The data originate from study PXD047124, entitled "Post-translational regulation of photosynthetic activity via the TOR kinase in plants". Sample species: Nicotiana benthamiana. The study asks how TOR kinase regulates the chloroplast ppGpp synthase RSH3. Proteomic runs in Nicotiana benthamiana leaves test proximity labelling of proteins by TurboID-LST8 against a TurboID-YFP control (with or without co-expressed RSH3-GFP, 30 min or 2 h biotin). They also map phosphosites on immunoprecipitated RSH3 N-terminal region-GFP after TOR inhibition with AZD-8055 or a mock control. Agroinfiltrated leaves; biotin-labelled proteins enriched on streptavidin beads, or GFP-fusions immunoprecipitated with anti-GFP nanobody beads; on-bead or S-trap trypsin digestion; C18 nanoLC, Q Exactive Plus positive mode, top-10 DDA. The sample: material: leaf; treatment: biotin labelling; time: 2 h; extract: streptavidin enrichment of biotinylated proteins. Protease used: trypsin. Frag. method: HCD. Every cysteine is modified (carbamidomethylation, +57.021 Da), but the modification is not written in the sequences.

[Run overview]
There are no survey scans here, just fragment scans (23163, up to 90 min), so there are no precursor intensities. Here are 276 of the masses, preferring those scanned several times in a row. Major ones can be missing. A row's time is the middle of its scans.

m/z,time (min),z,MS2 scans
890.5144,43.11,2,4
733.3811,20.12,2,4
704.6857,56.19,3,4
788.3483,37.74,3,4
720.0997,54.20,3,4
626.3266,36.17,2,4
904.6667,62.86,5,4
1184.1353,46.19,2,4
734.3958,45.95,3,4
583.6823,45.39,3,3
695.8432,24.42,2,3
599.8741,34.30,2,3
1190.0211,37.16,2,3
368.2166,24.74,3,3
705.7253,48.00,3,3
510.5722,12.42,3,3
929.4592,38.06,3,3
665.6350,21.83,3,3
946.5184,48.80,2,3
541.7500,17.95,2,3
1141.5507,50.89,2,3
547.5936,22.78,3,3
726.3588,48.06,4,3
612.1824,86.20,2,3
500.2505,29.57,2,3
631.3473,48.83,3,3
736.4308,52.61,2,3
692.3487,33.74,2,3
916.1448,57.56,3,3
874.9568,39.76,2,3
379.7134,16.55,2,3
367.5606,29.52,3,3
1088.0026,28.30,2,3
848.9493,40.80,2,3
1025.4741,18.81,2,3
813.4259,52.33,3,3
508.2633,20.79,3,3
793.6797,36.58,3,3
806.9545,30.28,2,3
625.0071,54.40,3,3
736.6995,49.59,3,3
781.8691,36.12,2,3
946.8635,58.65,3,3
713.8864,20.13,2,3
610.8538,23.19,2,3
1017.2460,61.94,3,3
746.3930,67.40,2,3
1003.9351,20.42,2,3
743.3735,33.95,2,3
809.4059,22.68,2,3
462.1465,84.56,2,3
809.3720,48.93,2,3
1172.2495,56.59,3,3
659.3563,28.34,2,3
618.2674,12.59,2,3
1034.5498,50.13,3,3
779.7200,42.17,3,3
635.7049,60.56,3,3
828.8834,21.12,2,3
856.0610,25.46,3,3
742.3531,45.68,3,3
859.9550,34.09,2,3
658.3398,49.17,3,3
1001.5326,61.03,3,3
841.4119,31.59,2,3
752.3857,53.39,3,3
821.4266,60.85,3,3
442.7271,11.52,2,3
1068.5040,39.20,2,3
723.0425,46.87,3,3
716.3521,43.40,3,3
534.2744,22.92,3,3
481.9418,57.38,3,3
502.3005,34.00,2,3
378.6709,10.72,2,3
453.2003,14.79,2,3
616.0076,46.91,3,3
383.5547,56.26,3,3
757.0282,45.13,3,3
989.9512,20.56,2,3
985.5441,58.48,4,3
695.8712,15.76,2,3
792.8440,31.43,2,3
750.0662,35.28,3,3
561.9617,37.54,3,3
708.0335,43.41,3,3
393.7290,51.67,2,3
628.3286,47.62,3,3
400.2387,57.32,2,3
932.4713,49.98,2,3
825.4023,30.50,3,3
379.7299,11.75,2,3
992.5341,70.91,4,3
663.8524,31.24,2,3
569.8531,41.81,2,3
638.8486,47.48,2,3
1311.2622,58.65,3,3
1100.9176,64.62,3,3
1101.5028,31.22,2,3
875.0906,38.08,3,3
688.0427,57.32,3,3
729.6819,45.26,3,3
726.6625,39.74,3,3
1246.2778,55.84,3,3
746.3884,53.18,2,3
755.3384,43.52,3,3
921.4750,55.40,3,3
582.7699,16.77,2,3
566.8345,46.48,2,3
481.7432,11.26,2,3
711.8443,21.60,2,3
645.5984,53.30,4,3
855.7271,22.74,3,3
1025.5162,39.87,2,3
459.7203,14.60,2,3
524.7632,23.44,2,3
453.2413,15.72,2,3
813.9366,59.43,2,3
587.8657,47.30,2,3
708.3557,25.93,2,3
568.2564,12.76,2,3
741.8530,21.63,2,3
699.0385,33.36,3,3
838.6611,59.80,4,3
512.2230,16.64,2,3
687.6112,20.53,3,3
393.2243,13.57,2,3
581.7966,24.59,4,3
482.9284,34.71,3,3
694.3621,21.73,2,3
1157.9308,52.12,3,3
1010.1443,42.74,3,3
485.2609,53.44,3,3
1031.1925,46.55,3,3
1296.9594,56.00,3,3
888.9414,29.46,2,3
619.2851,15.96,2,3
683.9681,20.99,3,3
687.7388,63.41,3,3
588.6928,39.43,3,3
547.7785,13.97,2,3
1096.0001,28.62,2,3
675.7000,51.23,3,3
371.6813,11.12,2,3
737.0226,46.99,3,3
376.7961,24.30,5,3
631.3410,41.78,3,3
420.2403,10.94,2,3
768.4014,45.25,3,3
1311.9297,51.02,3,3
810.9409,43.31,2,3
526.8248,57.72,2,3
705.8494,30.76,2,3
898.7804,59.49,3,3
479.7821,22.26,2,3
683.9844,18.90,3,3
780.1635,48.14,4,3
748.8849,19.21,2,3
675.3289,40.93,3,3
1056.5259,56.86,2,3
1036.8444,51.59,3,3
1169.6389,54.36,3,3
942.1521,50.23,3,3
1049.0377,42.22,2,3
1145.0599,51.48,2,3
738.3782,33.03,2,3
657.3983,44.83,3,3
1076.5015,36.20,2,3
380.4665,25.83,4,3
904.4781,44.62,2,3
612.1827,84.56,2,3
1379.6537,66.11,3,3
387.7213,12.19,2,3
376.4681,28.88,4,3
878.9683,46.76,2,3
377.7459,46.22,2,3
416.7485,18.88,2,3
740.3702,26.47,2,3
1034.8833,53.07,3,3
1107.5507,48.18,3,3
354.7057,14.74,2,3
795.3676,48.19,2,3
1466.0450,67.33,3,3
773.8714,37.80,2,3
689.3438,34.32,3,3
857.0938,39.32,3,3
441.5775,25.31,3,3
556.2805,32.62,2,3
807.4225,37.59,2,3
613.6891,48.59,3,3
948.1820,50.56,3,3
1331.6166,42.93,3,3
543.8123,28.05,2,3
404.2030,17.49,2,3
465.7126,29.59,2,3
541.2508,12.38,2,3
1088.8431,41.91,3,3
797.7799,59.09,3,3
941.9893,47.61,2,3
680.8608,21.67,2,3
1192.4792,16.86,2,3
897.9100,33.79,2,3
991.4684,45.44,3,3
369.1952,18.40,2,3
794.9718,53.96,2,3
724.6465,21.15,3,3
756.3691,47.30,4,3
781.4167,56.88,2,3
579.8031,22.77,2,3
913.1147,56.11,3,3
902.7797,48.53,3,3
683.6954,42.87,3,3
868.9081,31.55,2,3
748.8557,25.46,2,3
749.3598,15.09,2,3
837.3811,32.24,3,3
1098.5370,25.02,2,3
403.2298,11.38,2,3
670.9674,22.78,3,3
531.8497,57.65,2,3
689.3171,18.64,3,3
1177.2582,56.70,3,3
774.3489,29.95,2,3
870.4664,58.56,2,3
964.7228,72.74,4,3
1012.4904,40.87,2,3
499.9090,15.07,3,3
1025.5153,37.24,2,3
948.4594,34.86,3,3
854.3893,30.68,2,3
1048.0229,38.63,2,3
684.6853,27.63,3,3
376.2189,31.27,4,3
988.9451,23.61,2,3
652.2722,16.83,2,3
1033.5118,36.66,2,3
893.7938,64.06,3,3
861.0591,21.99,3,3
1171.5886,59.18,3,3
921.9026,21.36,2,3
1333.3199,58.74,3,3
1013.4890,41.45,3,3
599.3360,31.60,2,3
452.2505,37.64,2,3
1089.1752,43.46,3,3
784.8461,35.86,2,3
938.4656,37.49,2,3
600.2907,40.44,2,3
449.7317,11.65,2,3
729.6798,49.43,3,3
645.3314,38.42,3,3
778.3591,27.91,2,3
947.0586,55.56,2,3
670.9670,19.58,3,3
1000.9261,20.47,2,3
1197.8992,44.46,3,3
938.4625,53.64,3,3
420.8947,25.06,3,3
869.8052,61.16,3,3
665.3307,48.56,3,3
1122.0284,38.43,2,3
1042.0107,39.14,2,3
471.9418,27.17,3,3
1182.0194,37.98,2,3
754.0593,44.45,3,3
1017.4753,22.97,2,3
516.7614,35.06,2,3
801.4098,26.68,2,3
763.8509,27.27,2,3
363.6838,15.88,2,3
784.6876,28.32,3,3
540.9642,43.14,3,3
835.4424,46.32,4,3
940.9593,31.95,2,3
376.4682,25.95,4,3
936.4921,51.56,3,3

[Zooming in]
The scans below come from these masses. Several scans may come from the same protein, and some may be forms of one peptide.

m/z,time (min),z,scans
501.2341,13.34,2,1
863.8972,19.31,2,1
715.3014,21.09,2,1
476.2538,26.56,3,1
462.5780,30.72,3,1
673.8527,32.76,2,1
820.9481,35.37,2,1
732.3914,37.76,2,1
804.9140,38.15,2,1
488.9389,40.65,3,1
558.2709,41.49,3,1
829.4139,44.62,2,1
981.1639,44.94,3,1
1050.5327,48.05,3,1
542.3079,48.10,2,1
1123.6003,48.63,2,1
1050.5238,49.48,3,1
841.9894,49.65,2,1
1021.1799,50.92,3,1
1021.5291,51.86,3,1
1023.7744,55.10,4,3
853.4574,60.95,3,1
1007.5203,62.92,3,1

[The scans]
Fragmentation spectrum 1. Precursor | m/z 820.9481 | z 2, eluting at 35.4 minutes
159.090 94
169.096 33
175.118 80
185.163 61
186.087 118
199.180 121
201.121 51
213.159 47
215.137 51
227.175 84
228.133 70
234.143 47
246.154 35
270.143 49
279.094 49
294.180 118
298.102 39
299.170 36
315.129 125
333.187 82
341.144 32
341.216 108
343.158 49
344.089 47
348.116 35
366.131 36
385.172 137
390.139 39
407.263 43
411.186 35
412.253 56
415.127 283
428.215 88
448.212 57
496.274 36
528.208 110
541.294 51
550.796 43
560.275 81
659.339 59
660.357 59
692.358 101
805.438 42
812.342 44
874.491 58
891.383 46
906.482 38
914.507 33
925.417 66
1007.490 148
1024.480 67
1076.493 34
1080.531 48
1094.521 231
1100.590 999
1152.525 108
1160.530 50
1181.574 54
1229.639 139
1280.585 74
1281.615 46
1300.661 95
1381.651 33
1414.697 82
Suggested sequence: LLNAEPETILVDASR 99%
From: Uncharacterized protein LOC104241584 (LOC104241584, A0A1U7Y7N9, Nicotiana sylvestris)
Matched peaks: [(175.118, "y1"), (199.180, "a2"), (227.175, "b2"), (299.170, "int(LNA)"), (315.129, "int(NAE)"), (333.187, "y3"), (341.216, "b3"), (412.253, "b4"), (448.212, "y4"), (541.294, "b5"), (550.796, "y10++"), (660.357, "y6"), (874.491, "y8"), (1100.590, "y10"), (1229.639, "y11"), (1300.661, "y12"), (1414.697, "y13")]

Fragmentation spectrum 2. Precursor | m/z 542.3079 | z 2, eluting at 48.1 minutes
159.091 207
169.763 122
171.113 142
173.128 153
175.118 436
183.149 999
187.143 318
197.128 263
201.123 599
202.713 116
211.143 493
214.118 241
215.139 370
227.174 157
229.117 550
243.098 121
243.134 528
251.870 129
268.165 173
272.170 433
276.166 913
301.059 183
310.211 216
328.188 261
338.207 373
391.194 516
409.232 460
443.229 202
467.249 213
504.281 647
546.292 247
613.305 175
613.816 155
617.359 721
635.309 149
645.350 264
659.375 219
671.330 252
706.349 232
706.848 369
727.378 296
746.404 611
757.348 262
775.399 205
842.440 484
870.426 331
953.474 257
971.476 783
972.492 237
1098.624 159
Suggested sequence: [Gln->pyro-Glu]-QLLELIDTR 99%
From: Uncharacterized protein LOC104241584 (LOC104241584, A0A1U7Y7N9, Nicotiana sylvestris)
Matched peaks: [(175.118, "y1"), (197.128, "a2"), (276.166, "y2"), (310.211, "a3"), (338.207, "b3"), (391.194, "y3"), (467.249, "b4"), (504.281, "y4"), (617.359, "y5"), (746.404, "y6")]

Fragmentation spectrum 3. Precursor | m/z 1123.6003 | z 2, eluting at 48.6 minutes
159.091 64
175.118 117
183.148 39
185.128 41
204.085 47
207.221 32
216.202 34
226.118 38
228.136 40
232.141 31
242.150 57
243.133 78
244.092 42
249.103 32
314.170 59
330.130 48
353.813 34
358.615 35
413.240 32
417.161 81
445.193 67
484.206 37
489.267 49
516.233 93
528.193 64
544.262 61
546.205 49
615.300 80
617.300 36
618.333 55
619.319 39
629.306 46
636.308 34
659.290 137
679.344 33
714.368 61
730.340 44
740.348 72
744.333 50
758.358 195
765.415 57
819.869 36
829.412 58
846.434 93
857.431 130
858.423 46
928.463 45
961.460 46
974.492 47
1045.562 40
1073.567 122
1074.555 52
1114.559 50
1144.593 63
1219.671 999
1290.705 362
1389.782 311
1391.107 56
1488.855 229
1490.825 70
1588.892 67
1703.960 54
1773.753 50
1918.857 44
Suggested sequence: LESDVDVVVAPPFLYIDQVK 99%
From: Triosephosphate isomerase, chloroplastic-like (LOC104235952, A0A1U7XMB3, Nicotiana sylvestris)
Matched peaks: [(228.136, "int(QV)"), (243.133, "b2"), (244.092, "int(DQ)"), (314.170, "int(VDV)"), (330.130, "int(DVD)"), (413.240, "int(VDVV)"), (417.161, "int(SDVD)"), (445.193, "b4"), (489.267, "y4"), (544.262, "b5"), (618.333, "int(PPFLY)"), (659.290, "b6"), (740.348, "b7-H2O"), (758.358, "b7"), (765.415, "y6"), (857.431, "b8"), (1219.671, "y10"), (1290.705, "y11"), (1389.782, "y12"), (1488.855, "y13")]

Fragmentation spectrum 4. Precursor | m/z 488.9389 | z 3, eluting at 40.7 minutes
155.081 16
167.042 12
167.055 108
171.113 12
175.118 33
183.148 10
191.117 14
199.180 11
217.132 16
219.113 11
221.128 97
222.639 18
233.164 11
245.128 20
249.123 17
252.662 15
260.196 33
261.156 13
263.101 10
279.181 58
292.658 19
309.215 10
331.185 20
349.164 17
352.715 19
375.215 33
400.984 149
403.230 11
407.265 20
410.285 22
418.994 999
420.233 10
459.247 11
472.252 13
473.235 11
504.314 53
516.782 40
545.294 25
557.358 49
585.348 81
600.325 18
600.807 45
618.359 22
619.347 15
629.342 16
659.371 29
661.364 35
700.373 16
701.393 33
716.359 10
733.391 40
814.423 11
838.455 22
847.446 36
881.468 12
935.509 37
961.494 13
Suggested sequence: FARPIFDNPFLK 99%
From: Carboxylesterase 20-like (LOC107778424, A0A1S3YQ33, Nicotiana tabacum)
Matched peaks: [(191.117, "a2"), (219.113, "b2"), (252.662, "y4++"), (260.196, "y2"), (375.215, "b3"), (407.265, "y3"), (472.252, "b8-H2O++"), (504.314, "y4"), (557.358, "a5"), (585.348, "b5"), (618.359, "y5"), (659.371, "y11++"), (716.359, "y6-NH3"), (733.391, "y6"), (847.446, "b7"), (961.494, "b8")]

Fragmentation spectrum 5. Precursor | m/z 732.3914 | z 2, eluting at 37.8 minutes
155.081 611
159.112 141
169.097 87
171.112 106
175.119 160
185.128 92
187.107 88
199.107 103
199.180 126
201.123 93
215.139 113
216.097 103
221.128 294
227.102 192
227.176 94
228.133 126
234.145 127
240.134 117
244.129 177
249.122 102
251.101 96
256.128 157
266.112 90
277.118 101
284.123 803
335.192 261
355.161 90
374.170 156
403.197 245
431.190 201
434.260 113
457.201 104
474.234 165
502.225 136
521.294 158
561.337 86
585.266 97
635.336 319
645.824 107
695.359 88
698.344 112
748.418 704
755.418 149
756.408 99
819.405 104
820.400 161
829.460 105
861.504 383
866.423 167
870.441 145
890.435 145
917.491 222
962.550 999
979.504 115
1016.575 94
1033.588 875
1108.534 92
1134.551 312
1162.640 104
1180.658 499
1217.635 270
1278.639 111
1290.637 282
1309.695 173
Suggested sequence: GPEFATIINSVTSK 99%
From: Triosephosphate isomerase, chloroplastic-like (LOC104235952, A0A1U7XMB3, Nicotiana sylvestris)
Matched peaks: [(155.081, "b2"), (159.112, "int(SV-CO)"), (169.097, "int(SV-H2O)"), (187.107, "int(SV)"), (199.107, "int(PE-CO)"), (199.180, "int(II-CO)"), (201.123, "int(VT)"), (215.139, "int(TI)"), (227.102, "int(PE)"), (227.176, "int(II)"), (228.133, "int(IN)"), (234.145, "y2"), (249.122, "int(EF-CO)"), (256.128, "a3"), (266.112, "b3-H2O"), (277.118, "int(EF)"), (284.123, "b3"), (335.192, "y3"), (374.170, "int(PEF)"), (403.197, "a4"), (431.190, "b4"), (434.260, "y4"), (474.234, "a5"), (502.225, "b5"), (521.294, "y5"), (585.266, "b6-H2O"), (635.336, "y6"), (695.359, "y13-NH3++"), (698.344, "b7-H2O"), (748.418, "y7"), (861.504, "y8"), (962.550, "y9"), (1033.588, "y10"), (1162.640, "y11-H2O"), (1180.658, "y11"), (1309.695, "y12")]

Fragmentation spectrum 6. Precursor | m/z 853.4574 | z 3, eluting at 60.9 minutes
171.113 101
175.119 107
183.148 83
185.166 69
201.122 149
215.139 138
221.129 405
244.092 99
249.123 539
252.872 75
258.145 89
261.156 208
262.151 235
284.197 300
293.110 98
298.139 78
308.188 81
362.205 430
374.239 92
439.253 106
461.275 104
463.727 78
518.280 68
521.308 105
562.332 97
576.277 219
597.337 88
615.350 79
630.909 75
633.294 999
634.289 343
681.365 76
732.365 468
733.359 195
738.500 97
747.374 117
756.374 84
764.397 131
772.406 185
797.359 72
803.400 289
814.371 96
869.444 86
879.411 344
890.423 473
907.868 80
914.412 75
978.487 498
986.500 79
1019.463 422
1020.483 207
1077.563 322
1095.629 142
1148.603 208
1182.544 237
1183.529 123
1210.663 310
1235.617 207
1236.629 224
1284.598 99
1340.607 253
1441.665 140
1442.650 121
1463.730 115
Suggested sequence: GILLGM[Oxidation]GNPLLDISAVVDQDFLNK 99%
From: a variant or close relative of Adenosine kinase (LOC104230519, A0A1U7X455, Nicotiana sylvestris)
Matched peaks: [(171.113, "b2"), (258.145, "int(SAV)"), (261.156, "y2"), (284.197, "b3"), (374.239, "y3"), (439.253, "int(PLLD)"), (521.308, "y4"), (732.365, "y13++"), (747.374, "y6-NH3"), (764.397, "y6"), (772.406, "b8"), (869.444, "b9"), (879.411, "y7"), (978.487, "y8"), (1077.563, "y9"), (1095.629, "b11"), (1148.603, "y10"), (1210.663, "b12"), (1235.617, "y11"), (1236.629, "y11 13C"), (1463.730, "y13")]

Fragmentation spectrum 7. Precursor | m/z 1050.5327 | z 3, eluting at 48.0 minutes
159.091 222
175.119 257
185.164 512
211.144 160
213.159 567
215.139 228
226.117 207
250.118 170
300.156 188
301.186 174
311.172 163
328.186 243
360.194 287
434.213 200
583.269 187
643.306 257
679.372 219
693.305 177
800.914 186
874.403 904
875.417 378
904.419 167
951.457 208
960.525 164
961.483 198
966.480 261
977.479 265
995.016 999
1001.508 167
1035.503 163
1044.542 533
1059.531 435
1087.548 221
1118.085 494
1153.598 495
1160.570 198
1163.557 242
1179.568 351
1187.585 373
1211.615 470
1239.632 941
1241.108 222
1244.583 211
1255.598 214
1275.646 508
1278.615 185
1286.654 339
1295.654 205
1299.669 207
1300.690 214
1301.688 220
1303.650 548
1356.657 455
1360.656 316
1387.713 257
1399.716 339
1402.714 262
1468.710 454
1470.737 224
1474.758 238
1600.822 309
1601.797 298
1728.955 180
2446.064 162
Suggested sequence: LVDTNGAGDAFVGGFLSQLVQGKPVEDCVR as its M+1 isotope 99%
From: a variant or close relative of Adenosine kinase (LOC104230519, A0A1U7X455, Nicotiana sylvestris)
Matched peaks: [(175.119, "y1"), (185.164, "a2"), (213.159, "b2"), (328.186, "b3"), (434.213, "y3"), (583.269, "b6-NH3"), (874.403, "y7"), (995.016, "y18++"), (1044.542, "y19++"), (1059.531, "y9"), (1118.085, "y20++"), (1153.598, "y21++"), (1160.570, "b12"), (1187.585, "y10"), (1239.632, "y23++"), (1286.654, "y11"), (1300.690, "b26++"), (1303.650, "y25++"), (1360.656, "y26++"), (1399.716, "y12"), (1402.714, "y27-NH3++"), (1468.710, "y28++")]

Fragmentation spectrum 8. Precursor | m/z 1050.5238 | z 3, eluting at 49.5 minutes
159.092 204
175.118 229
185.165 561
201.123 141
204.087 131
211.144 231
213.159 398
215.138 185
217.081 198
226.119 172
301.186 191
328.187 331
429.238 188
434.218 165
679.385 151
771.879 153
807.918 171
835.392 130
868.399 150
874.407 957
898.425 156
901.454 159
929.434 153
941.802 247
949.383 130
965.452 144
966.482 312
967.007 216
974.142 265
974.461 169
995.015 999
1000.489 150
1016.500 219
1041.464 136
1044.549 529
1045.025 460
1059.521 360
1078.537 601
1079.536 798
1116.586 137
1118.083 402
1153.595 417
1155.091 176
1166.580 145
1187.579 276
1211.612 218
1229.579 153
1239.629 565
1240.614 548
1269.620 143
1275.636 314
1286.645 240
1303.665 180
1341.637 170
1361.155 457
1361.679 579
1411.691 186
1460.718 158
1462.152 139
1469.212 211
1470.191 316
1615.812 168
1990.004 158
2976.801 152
Suggested sequence: LVDTN[Deamidated]GAGDAFVGGFLSQLVQGKPVEDCVR 90%
From: a variant or close relative of Adenosine kinase (LOC104230519, A0A1U7X455, Nicotiana sylvestris)
Matched peaks: [(175.118, "y1"), (185.165, "a2"), (201.123, "int(LS)"), (213.159, "b2"), (217.081, "int(DT)"), (328.187, "b3"), (429.238, "b4"), (434.218, "y3"), (807.918, "y14++"), (874.407, "y7"), (995.015, "y18++"), (1044.549, "y19++"), (1059.521, "y9"), (1118.083, "y20++"), (1153.595, "y21++"), (1187.579, "y10"), (1239.629, "y23++"), (1269.620, "y11-NH3"), (1286.645, "y11"), (1303.665, "y25++"), (1361.155, "y26++"), (1411.691, "y27++"), (1460.718, "y28-NH3++"), (1469.212, "y28++")]

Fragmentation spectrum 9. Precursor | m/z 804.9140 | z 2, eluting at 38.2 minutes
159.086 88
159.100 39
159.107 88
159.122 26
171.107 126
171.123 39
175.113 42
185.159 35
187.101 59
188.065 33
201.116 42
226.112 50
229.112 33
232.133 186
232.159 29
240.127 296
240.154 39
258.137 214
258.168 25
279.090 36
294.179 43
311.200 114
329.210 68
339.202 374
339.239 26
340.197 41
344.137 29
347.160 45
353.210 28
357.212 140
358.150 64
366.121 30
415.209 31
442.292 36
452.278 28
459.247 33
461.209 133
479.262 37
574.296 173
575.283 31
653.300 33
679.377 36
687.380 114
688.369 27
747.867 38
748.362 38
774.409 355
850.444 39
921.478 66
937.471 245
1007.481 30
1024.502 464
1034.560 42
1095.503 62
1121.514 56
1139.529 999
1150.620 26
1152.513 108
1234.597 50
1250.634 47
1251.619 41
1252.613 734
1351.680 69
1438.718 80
Suggested sequence: GLSVIDSYSLLNDGR 99%
From: Farnesyl pyrophosphate synthase (LOC107806551, A0A1S4BBL2, Nicotiana tabacum)
Matched peaks: [(339.202, "b4-H2O"), (357.212, "b4"), (461.209, "y4"), (574.296, "y5"), (687.380, "y6"), (774.409, "y7"), (937.471, "y8"), (1007.481, "y9-NH3"), (1024.502, "y9"), (1121.514, "y10-H2O"), (1139.529, "y10"), (1234.597, "y11-H2O"), (1252.613, "y11"), (1351.680, "y12"), (1438.718, "y13")]

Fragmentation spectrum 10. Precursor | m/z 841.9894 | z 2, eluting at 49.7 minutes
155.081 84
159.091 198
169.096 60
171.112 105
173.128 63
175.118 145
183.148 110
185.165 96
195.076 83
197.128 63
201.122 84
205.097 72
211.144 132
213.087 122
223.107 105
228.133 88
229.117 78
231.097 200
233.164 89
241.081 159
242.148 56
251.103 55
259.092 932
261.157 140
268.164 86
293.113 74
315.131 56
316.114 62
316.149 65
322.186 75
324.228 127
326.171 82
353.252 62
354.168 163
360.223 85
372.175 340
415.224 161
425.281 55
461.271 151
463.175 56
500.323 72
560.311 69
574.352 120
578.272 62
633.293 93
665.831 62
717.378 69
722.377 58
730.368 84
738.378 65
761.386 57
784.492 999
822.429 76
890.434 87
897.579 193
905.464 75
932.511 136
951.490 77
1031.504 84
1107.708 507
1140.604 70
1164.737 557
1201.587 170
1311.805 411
Suggested sequence: EEIFGPLLPILTVNK 99%
From: Aldehyde dehydrogenase (LOC104237629, A0A1U7XDH2, Nicotiana sylvestris)
Matched peaks: [(155.081, "int(GP)"), (173.128, "int(TV-CO)"), (183.148, "int(PL-CO)"), (201.122, "int(TV)"), (205.097, "int(FG)"), (211.144, "int(PL)"), (231.097, "a2"), (241.081, "b2-H2O"), (259.092, "b2"), (261.157, "y2"), (268.164, "int(GPL)"), (324.228, "int(PLL)"), (354.168, "b3-H2O"), (360.223, "y3"), (372.175, "b3"), (461.271, "y4"), (574.352, "y5"), (784.492, "y7"), (897.579, "y8"), (1107.708, "y10"), (1164.737, "y11"), (1311.805, "y12")]

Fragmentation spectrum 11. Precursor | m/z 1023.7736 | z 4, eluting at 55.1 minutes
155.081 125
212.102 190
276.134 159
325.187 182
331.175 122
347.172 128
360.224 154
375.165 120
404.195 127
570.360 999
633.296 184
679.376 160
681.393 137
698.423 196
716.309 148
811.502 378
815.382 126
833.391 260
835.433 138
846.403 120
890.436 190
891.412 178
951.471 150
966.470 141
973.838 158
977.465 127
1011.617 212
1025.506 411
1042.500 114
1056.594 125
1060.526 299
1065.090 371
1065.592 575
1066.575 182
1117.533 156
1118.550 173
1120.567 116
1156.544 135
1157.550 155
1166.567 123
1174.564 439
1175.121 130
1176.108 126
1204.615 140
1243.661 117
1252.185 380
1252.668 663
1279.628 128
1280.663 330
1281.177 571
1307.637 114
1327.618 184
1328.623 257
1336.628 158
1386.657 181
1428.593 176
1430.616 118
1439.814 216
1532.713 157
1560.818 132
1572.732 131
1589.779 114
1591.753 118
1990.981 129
Suggested sequence: unassigned

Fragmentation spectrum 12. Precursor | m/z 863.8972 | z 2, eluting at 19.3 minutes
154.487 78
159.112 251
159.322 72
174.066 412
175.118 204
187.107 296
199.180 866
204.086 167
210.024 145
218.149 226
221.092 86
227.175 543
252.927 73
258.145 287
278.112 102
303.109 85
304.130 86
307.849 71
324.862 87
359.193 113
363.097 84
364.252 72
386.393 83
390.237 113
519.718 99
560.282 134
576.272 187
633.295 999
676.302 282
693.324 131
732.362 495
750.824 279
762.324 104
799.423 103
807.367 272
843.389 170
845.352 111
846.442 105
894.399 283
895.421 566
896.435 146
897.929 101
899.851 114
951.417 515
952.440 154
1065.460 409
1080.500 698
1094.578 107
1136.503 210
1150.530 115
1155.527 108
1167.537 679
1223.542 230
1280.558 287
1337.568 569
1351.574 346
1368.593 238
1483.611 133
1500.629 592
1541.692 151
Suggested sequence: IIYGGSANGSNCSDLAK 90%
From: a variant or close relative of Triosephosphate isomerase, chloroplastic-like (LOC104235952, A0A1U7XMB3, Nicotiana sylvestris)
Matched peaks: [(199.180, "a2"), (218.149, "y2"), (221.092, "int(YG)"), (227.175, "b2"), (278.112, "int(YGG)"), (363.097, "int(CSD)"), (390.237, "b3"), (676.302, "y6-NH3"), (693.324, "y6"), (750.824, "y15++"), (807.367, "y7"), (894.399, "y8"), (951.417, "y9"), (1065.460, "y10"), (1136.503, "y11"), (1223.542, "y12"), (1280.558, "y13"), (1337.568, "y14"), (1483.611, "y15-NH3"), (1500.629, "y15")]

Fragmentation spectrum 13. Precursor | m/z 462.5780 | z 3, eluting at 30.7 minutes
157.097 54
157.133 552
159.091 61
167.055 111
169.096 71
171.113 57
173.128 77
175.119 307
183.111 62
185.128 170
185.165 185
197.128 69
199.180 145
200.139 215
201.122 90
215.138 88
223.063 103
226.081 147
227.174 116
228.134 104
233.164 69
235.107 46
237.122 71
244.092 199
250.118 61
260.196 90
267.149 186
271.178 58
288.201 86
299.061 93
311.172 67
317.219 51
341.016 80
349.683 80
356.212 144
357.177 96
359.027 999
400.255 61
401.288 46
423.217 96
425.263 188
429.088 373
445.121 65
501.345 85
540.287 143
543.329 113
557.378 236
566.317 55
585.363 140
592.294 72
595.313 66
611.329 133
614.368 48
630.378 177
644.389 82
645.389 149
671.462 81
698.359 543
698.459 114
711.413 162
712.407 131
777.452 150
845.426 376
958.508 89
Suggested sequence: ALENLFSADHIR 99%
From: Uncharacterized protein LOC104241584 (LOC104241584, A0A1U7Y7N9, Nicotiana sylvestris)
Matched peaks: [(157.133, "a2"), (175.119, "y1"), (185.128, "b2"), (271.178, "y2-NH3"), (288.201, "y2"), (349.683, "y6++"), (357.177, "int(LEN)"), (423.217, "y7++"), (425.263, "y3"), (540.287, "y4"), (592.294, "y10-H2O++"), (611.329, "y5"), (698.359, "y6"), (845.426, "y7"), (958.508, "y8")]

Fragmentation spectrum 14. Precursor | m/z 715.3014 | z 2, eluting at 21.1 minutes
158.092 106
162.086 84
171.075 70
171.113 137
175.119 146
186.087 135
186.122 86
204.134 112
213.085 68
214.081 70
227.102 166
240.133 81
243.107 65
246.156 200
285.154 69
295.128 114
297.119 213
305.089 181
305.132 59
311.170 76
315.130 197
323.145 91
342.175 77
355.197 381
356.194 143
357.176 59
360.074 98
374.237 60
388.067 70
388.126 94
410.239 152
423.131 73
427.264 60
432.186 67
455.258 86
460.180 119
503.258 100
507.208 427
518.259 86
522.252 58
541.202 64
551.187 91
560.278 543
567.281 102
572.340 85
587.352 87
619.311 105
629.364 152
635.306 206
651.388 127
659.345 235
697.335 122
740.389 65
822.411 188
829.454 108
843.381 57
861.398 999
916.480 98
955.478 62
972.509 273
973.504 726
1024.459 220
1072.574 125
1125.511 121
Suggested sequence: SGCTYPEKPDFE 99%
From: Adenosine kinase (LOC104230519, A0A1U7X455, Nicotiana sylvestris)
Matched peaks: [(295.128, "y2"), (305.089, "b3"), (355.197, "int(PEK)"), (388.126, "b4-H2O"), (507.208, "y4"), (518.259, "int(YPEK)"), (551.187, "b5-H2O"), (635.306, "y5"), (843.381, "y7-H2O"), (861.398, "y7"), (1024.459, "y8"), (1125.511, "y9")]
Probably mixed in: LGANVGSAQGPTGLGK [z=2] - b2 171.113, y2 204.134, b4 356.194, y4 374.237, b5 455.258, y6 572.340, y7 629.364, y11 972.509

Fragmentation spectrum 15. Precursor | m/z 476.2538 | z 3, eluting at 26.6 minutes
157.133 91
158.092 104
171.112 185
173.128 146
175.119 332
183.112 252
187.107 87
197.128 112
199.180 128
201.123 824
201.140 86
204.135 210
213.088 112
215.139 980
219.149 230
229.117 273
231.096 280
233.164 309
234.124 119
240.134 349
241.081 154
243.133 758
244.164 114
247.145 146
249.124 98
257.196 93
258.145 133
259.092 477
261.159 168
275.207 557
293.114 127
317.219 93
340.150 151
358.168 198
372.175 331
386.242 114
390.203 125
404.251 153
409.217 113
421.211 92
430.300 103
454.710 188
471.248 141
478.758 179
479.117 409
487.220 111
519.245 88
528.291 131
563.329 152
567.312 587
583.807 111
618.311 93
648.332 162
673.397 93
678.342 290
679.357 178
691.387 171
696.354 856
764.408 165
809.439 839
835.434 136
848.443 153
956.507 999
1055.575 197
Suggested sequence: LEEVFLEYEKK 99%
From: Farnesyl pyrophosphate synthase (LOC107806551, A0A1S4BBL2, Nicotiana tabacum)
Matched peaks: [(201.123, "int(EV-CO)"), (215.139, "a2"), (219.149, "int(VF-CO)"), (229.117, "int(EV)"), (231.096, "int(EE-CO)"), (233.164, "int(FL-CO)"), (240.134, "int(EK-H2O)"), (241.081, "int(EE-H2O)"), (243.133, "b2"), (247.145, "int(VF)"), (257.196, "y2-H2O"), (258.145, "int(EK)"), (259.092, "int(EE)"), (261.159, "int(FL)"), (275.207, "y2"), (293.114, "int(EY)"), (372.175, "b3"), (386.242, "y3-H2O"), (390.203, "int(FLE)"), (404.251, "y3"), (471.248, "b4"), (478.758, "y7++"), (528.291, "y8++"), (567.312, "y4"), (583.807, "y9-H2O++"), (618.311, "b5"), (648.332, "y10-H2O++"), (678.342, "y5-H2O"), (696.354, "y5"), (809.439, "y6"), (956.507, "y7"), (1055.575, "y8")]

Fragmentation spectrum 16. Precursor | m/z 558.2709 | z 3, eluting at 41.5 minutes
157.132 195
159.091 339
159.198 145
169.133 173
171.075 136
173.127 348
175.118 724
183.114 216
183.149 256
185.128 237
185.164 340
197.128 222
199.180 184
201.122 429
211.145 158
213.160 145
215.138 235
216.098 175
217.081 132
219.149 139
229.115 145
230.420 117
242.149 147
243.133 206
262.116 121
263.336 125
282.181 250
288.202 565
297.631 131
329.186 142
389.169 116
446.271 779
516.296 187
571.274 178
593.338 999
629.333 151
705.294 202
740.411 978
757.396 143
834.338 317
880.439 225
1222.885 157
Suggested sequence: TNM[Oxidation]NVEEVFFSIAR 99%
From: Ras-related protein RABE1c-like (LOC104213704, A0A1U7VI67, Nicotiana sylvestris)
Matched peaks: [(175.118, "y1"), (216.098, "b2"), (446.271, "y4"), (593.338, "y5"), (705.294, "b6"), (740.411, "y6"), (834.338, "b7")]

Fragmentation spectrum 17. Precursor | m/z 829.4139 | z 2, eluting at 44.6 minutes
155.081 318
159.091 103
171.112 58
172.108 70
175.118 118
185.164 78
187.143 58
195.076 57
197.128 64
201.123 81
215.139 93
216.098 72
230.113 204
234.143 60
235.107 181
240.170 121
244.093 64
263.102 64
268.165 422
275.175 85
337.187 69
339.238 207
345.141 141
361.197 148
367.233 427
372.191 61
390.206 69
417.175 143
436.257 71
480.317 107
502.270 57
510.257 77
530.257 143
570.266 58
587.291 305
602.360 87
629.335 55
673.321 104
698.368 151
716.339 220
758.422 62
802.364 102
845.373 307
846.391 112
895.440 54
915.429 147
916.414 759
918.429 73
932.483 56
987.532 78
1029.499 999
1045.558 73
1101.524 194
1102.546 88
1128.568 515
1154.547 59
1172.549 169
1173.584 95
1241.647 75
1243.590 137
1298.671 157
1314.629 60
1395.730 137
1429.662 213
Suggested sequence: DFPGLVIAEEPEWR 99%
From: Epimerase family protein SDR39U1 isoform X1 (LOC104226715, A0A1U7WEH5, Nicotiana sylvestris)
Matched peaks: [(155.081, "int(PG)"), (159.091, "immonium W"), (171.112, "int(GL)"), (175.118, "y1"), (235.107, "a2"), (263.102, "b2"), (268.165, "int(PGL)"), (361.197, "y2"), (367.233, "int(PGLV)"), (417.175, "b4"), (480.317, "int(PGLVI)"), (530.257, "b5"), (570.266, "y4-NH3"), (587.291, "y4"), (629.335, "b6"), (698.368, "y12++"), (716.339, "y5"), (845.373, "y6"), (916.414, "y7"), (1029.499, "y8"), (1128.568, "y9"), (1241.647, "y10"), (1298.671, "y11"), (1395.730, "y12")]

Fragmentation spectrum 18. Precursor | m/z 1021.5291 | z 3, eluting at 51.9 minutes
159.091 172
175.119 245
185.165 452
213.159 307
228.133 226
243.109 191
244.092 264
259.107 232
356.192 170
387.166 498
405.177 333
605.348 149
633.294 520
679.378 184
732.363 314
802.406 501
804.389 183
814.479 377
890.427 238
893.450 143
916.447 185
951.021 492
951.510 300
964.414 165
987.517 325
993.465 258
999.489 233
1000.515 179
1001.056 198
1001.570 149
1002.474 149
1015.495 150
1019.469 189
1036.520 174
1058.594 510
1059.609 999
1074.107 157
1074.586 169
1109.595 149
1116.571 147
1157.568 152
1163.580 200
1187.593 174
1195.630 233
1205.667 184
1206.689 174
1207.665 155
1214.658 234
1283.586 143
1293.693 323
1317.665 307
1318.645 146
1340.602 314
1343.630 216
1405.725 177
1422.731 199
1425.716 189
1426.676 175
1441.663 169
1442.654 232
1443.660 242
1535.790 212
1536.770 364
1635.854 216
Suggested sequence: LVDTN[Deamidated]GAGDAFVGGFLAQLVQGKPIADCVK as its M+1 isotope 80%
From: Adenosine kinase (LOC104230519, A0A1U7X455, Nicotiana sylvestris), if the peptide is right
Matched peaks: [(185.165, "a2"), (213.159, "b2"), (802.406, "y7"), (951.021, "y18++"), (987.517, "y9"), (1074.107, "y20++"), (1109.595, "y21++"), (1195.630, "y23++"), (1214.658, "y11")]

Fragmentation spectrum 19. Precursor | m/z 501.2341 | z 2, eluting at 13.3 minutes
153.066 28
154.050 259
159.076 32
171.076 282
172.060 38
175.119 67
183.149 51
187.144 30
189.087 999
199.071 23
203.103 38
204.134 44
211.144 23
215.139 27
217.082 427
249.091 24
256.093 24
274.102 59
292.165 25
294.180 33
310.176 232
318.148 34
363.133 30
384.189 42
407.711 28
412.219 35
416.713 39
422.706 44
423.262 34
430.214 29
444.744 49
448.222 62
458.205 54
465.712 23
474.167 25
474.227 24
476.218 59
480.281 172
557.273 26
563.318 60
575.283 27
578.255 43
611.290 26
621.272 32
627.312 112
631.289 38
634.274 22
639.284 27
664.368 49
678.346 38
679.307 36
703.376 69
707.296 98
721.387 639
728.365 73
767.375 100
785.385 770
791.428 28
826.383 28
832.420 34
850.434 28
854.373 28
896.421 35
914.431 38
Suggested sequence: SEGTM[Oxidation]GLYK 99%
From: Mitochondrial phosphate carrier protein 3, mitochondrial (LOC104246201, A0A1U7YLZ0, Nicotiana sylvestris)
Matched peaks: [(159.076, "int(GT)"), (189.087, "a2"), (199.071, "b2-H2O"), (217.082, "b2"), (249.091, "int(TM[Oxidation])"), (256.093, "b3-H2O"), (274.102, "b3"), (292.165, "y2-H2O"), (310.176, "y2"), (318.148, "int(M[Oxidation]GL)"), (363.133, "int(GTM[Oxidation]G)"), (384.189, "y7-H2O++"), (423.262, "y3"), (480.281, "y4"), (563.318, "y5-CH4SO"), (627.312, "y5"), (664.368, "y6-CH4SO"), (721.387, "y7-CH4SO"), (728.365, "y6"), (767.375, "y7-H2O"), (785.385, "y7"), (850.434, "y8-CH4SO"), (896.421, "y8-H2O"), (914.431, "y8")]

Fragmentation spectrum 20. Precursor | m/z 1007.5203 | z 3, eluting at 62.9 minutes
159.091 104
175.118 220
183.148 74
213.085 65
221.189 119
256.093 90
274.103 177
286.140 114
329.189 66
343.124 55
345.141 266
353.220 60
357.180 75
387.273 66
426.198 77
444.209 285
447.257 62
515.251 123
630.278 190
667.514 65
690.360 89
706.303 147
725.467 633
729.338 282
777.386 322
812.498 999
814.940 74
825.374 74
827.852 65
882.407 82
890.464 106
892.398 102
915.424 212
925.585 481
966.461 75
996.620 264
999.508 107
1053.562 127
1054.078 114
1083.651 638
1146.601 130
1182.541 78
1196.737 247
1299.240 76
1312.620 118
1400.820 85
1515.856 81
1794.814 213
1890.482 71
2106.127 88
Suggested sequence: DSAAVADVWPSTSAFDGFLSALSPLQLVR 99%
From: TBCC domain-containing protein 1 (LOC104243962, A0A1U7Y008, Nicotiana sylvestris)
Matched peaks: [(159.091, "immonium W"), (175.118, "y1"), (256.093, "b3-H2O"), (274.103, "b3"), (286.140, "int(VAD)"), (345.141, "b4"), (357.180, "int(AVAD)"), (387.273, "y3"), (426.198, "b5-H2O"), (444.209, "b5"), (515.251, "b6"), (630.278, "b7"), (725.467, "y6"), (729.338, "b8"), (812.498, "y7"), (915.424, "b9"), (925.585, "y8"), (996.620, "y9"), (1053.562, "y20++"), (1083.651, "y10"), (1146.601, "y21++"), (1182.541, "b12-H2O"), (1196.737, "y11"), (1400.820, "y13"), (1515.856, "y14"), (2106.127, "y20")]

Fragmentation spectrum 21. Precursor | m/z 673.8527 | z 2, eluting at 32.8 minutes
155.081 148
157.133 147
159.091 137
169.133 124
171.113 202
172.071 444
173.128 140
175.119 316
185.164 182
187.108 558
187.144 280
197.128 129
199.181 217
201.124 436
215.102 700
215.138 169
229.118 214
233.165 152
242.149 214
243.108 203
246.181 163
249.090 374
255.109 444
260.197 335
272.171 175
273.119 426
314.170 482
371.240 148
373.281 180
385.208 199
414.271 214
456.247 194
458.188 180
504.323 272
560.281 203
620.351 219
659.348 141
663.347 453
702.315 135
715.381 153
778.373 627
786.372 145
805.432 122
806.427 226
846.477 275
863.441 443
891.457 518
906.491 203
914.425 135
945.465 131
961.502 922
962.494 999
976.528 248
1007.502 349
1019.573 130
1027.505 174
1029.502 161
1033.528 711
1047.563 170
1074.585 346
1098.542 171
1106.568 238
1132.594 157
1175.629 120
Suggested sequence: DVVAAIDYEVPR 99%
From: Histidine--tRNA ligase, cytoplasmic (LOC104232028, A0A1U7X183, Nicotiana sylvestris)
Matched peaks: [(175.119, "y1"), (187.108, "a2"), (215.102, "b2"), (242.149, "int(VAA)"), (272.171, "y2"), (314.170, "b3"), (371.240, "y3"), (385.208, "b4"), (456.247, "b5"), (663.347, "y5"), (778.373, "y6"), (891.457, "y7"), (945.465, "y8-NH3"), (962.494, "y8"), (1033.528, "y9"), (1132.594, "y10")]

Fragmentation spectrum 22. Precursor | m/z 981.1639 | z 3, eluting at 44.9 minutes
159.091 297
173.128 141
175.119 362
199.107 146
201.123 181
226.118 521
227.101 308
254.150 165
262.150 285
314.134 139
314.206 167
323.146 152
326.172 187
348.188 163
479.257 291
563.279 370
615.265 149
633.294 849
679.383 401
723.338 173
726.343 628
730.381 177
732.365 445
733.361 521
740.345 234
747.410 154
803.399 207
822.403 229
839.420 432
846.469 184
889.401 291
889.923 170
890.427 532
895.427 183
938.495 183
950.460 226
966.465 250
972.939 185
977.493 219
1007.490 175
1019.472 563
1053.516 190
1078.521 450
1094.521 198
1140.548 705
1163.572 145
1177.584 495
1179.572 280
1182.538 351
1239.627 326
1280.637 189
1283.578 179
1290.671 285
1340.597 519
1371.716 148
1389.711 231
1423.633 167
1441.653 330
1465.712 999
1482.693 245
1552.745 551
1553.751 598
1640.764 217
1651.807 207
Suggested sequence: ALSSAYM[Oxidation]PIGAVLVSPEVSDVIYSQSNK 99%
From: Gamma aminobutyrate transaminase 1, mitochondrial (LOC104250096, A0A1U7Z232, Nicotiana sylvestris)
Matched peaks: [(254.150, "b3-H2O"), (314.134, "int(SPE)"), (326.172, "int(PEV)"), (348.188, "y3"), (563.279, "y5"), (726.343, "y6"), (733.361, "y13++"), (822.403, "y7-NH3"), (839.420, "y7"), (938.495, "y8"), (950.460, "b9"), (1007.490, "b10"), (1053.516, "y9"), (1078.521, "b11"), (1140.548, "y10"), (1177.584, "b12"), (1239.627, "y11"), (1290.671, "b13"), (1371.716, "b14-H2O"), (1465.712, "y13"), (1552.745, "y14"), (1553.751, "y14 13C"), (1651.807, "y15")]

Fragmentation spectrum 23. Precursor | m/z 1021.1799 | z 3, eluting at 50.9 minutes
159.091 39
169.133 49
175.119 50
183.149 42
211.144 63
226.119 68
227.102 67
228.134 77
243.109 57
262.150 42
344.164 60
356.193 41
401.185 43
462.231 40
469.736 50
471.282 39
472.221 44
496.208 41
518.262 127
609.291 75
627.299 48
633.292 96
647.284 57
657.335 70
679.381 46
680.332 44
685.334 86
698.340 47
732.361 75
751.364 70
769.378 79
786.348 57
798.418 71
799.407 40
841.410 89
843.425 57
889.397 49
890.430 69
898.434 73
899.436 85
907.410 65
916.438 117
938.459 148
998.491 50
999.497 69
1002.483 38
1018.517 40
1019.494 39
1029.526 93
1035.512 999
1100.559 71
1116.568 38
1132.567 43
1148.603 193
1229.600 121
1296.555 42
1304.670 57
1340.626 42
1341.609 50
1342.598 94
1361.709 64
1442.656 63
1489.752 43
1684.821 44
Suggested sequence: EGPETIAAFIAEPVM[Oxidation]GAGGVIPPPATYFDK 90%
From: Gamma aminobutyrate transaminase 1, mitochondrial (LOC104250096, A0A1U7Z232, Nicotiana sylvestris)
Matched peaks: [(183.149, "int(IP-CO)"), (211.144, "int(IP)"), (227.102, "int(PE)"), (243.109, "int(GAGG)"), (344.164, "int(PVM[Oxidation])"), (401.185, "int(PVM[Oxidation]G)"), (469.736, "y8++"), (472.221, "int(PVM[Oxidation]GA)"), (496.208, "b5-H2O"), (518.262, "y9++"), (609.291, "b6-H2O"), (627.299, "b6"), (680.332, "b7-H2O"), (698.340, "b7"), (751.364, "b8-H2O"), (769.378, "b8"), (841.410, "y7"), (898.434, "b9-H2O"), (916.438, "b9"), (938.459, "y8"), (1029.526, "b10"), (1035.512, "y9"), (1100.559, "b11"), (1148.603, "y10"), (1229.600, "b12"), (1304.670, "y12"), (1361.709, "y13"), (1489.752, "y15")]

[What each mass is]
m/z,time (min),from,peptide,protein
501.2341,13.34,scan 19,SEGTM[Oxidation]GLYK,"Mitochondrial phosphate carrier protein 3, mitochondrial (A0A1U7YLZ0)"
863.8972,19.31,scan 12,IIYGGSANGSNCSDLAK,"a variant or close relative of Triosephosphate isomerase, chloroplastic-like (A0A1U7XMB3)"
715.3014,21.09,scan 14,SGCTYPEKPDFE,Adenosine kinase (A0A1U7X455)
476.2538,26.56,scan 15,LEEVFLEYEKK,Farnesyl pyrophosphate synthase (A0A1S4BBL2)
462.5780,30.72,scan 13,ALENLFSADHIR,Uncharacterized protein LOC104241584 (A0A1U7Y7N9)
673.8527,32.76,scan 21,DVVAAIDYEVPR,"Histidine--tRNA ligase, cytoplasmic (A0A1U7X183)"
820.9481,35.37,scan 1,LLNAEPETILVDASR,Uncharacterized protein LOC104241584 (A0A1U7Y7N9)
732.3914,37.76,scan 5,GPEFATIINSVTSK,"Triosephosphate isomerase, chloroplastic-like (A0A1U7XMB3)"
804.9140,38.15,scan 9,GLSVIDSYSLLNDGR,Farnesyl pyrophosphate synthase (A0A1S4BBL2)
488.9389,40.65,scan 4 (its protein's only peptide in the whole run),FARPIFDNPFLK,Carboxylesterase 20-like (A0A1S3YQ33) (rests on one peptide)
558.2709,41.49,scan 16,TNM[Oxidation]NVEEVFFSIAR,Ras-related protein RABE1c-like (A0A1U7VI67)
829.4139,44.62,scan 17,DFPGLVIAEEPEWR,Epimerase family protein SDR39U1 isoform X1 (A0A1U7WEH5)
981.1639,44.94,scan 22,ALSSAYM[Oxidation]PIGAVLVSPEVSDVIYSQSNK,"Gamma aminobutyrate transaminase 1, mitochondrial (A0A1U7Z232)"
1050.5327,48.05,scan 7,LVDTNGAGDAFVGGFLSQLVQGKPVEDCVR as its M+1 isotope,a variant or close relative of Adenosine kinase (A0A1U7X455)
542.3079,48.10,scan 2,[Gln->pyro-Glu]-QLLELIDTR,Uncharacterized protein LOC104241584 (A0A1U7Y7N9)
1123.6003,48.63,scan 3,LESDVDVVVAPPFLYIDQVK,"Triosephosphate isomerase, chloroplastic-like (A0A1U7XMB3)"
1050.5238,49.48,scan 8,LVDTN[Deamidated]GAGDAFVGGFLSQLVQGKPVEDCVR,a variant or close relative of Adenosine kinase (A0A1U7X455)
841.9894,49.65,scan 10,EEIFGPLLPILTVNK,Aldehyde dehydrogenase (A0A1U7XDH2)
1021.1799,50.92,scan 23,EGPETIAAFIAEPVM[Oxidation]GAGGVIPPPATYFDK,"Gamma aminobutyrate transaminase 1, mitochondrial (A0A1U7Z232)"
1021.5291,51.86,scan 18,LVDTN[Deamidated]GAGDAFVGGFLAQLVQGKPIADCVK as its M+1 isotope (uncertain),"Adenosine kinase (A0A1U7X455), if the peptide is right"
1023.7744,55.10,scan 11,unknown,-
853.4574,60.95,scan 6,GILLGM[Oxidation]GNPLLDISAVVDQDFLNK,a variant or close relative of Adenosine kinase (A0A1U7X455)
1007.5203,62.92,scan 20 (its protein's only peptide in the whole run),DSAAVADVWPSTSAFDGFLSALSPLQLVR,TBCC domain-containing protein 1 (A0A1U7Y008) (rests on one peptide)

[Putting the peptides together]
- Scans 1, 2 and 13: 3 peptides of Uncharacterized protein LOC104241584 (LOC104241584, A0A1U7Y7N9, Nicotiana sylvestris). These scans cover residues 64-72, 685-699 and 1281-1292 of its 2133 residues.
- Scans 3, 5 and 12: 3 peptides of Triosephosphate isomerase, chloroplastic-like (LOC104235952, A0A1U7XMB3, Nicotiana sylvestris) or of its close relatives.
- Scans 6, 7, 8 and 14: 3 peptides of Adenosine kinase (LOC104230519, A0A1U7X455, Nicotiana sylvestris) or of its close relatives. Scan 18 may belong here too.
- Scans 9 and 15: 2 peptides of Farnesyl pyrophosphate synthase (LOC107806551, A0A1S4BBL2, Nicotiana tabacum). These scans cover residues 51-65 and 299-309 of its 342 residues.
- Scans 22 and 23: 2 peptides of Gamma aminobutyrate transaminase 1, mitochondrial (LOC104250096, A0A1U7Z232, Nicotiana sylvestris). These scans cover residues 269-298 and 343-370 of its 516 residues.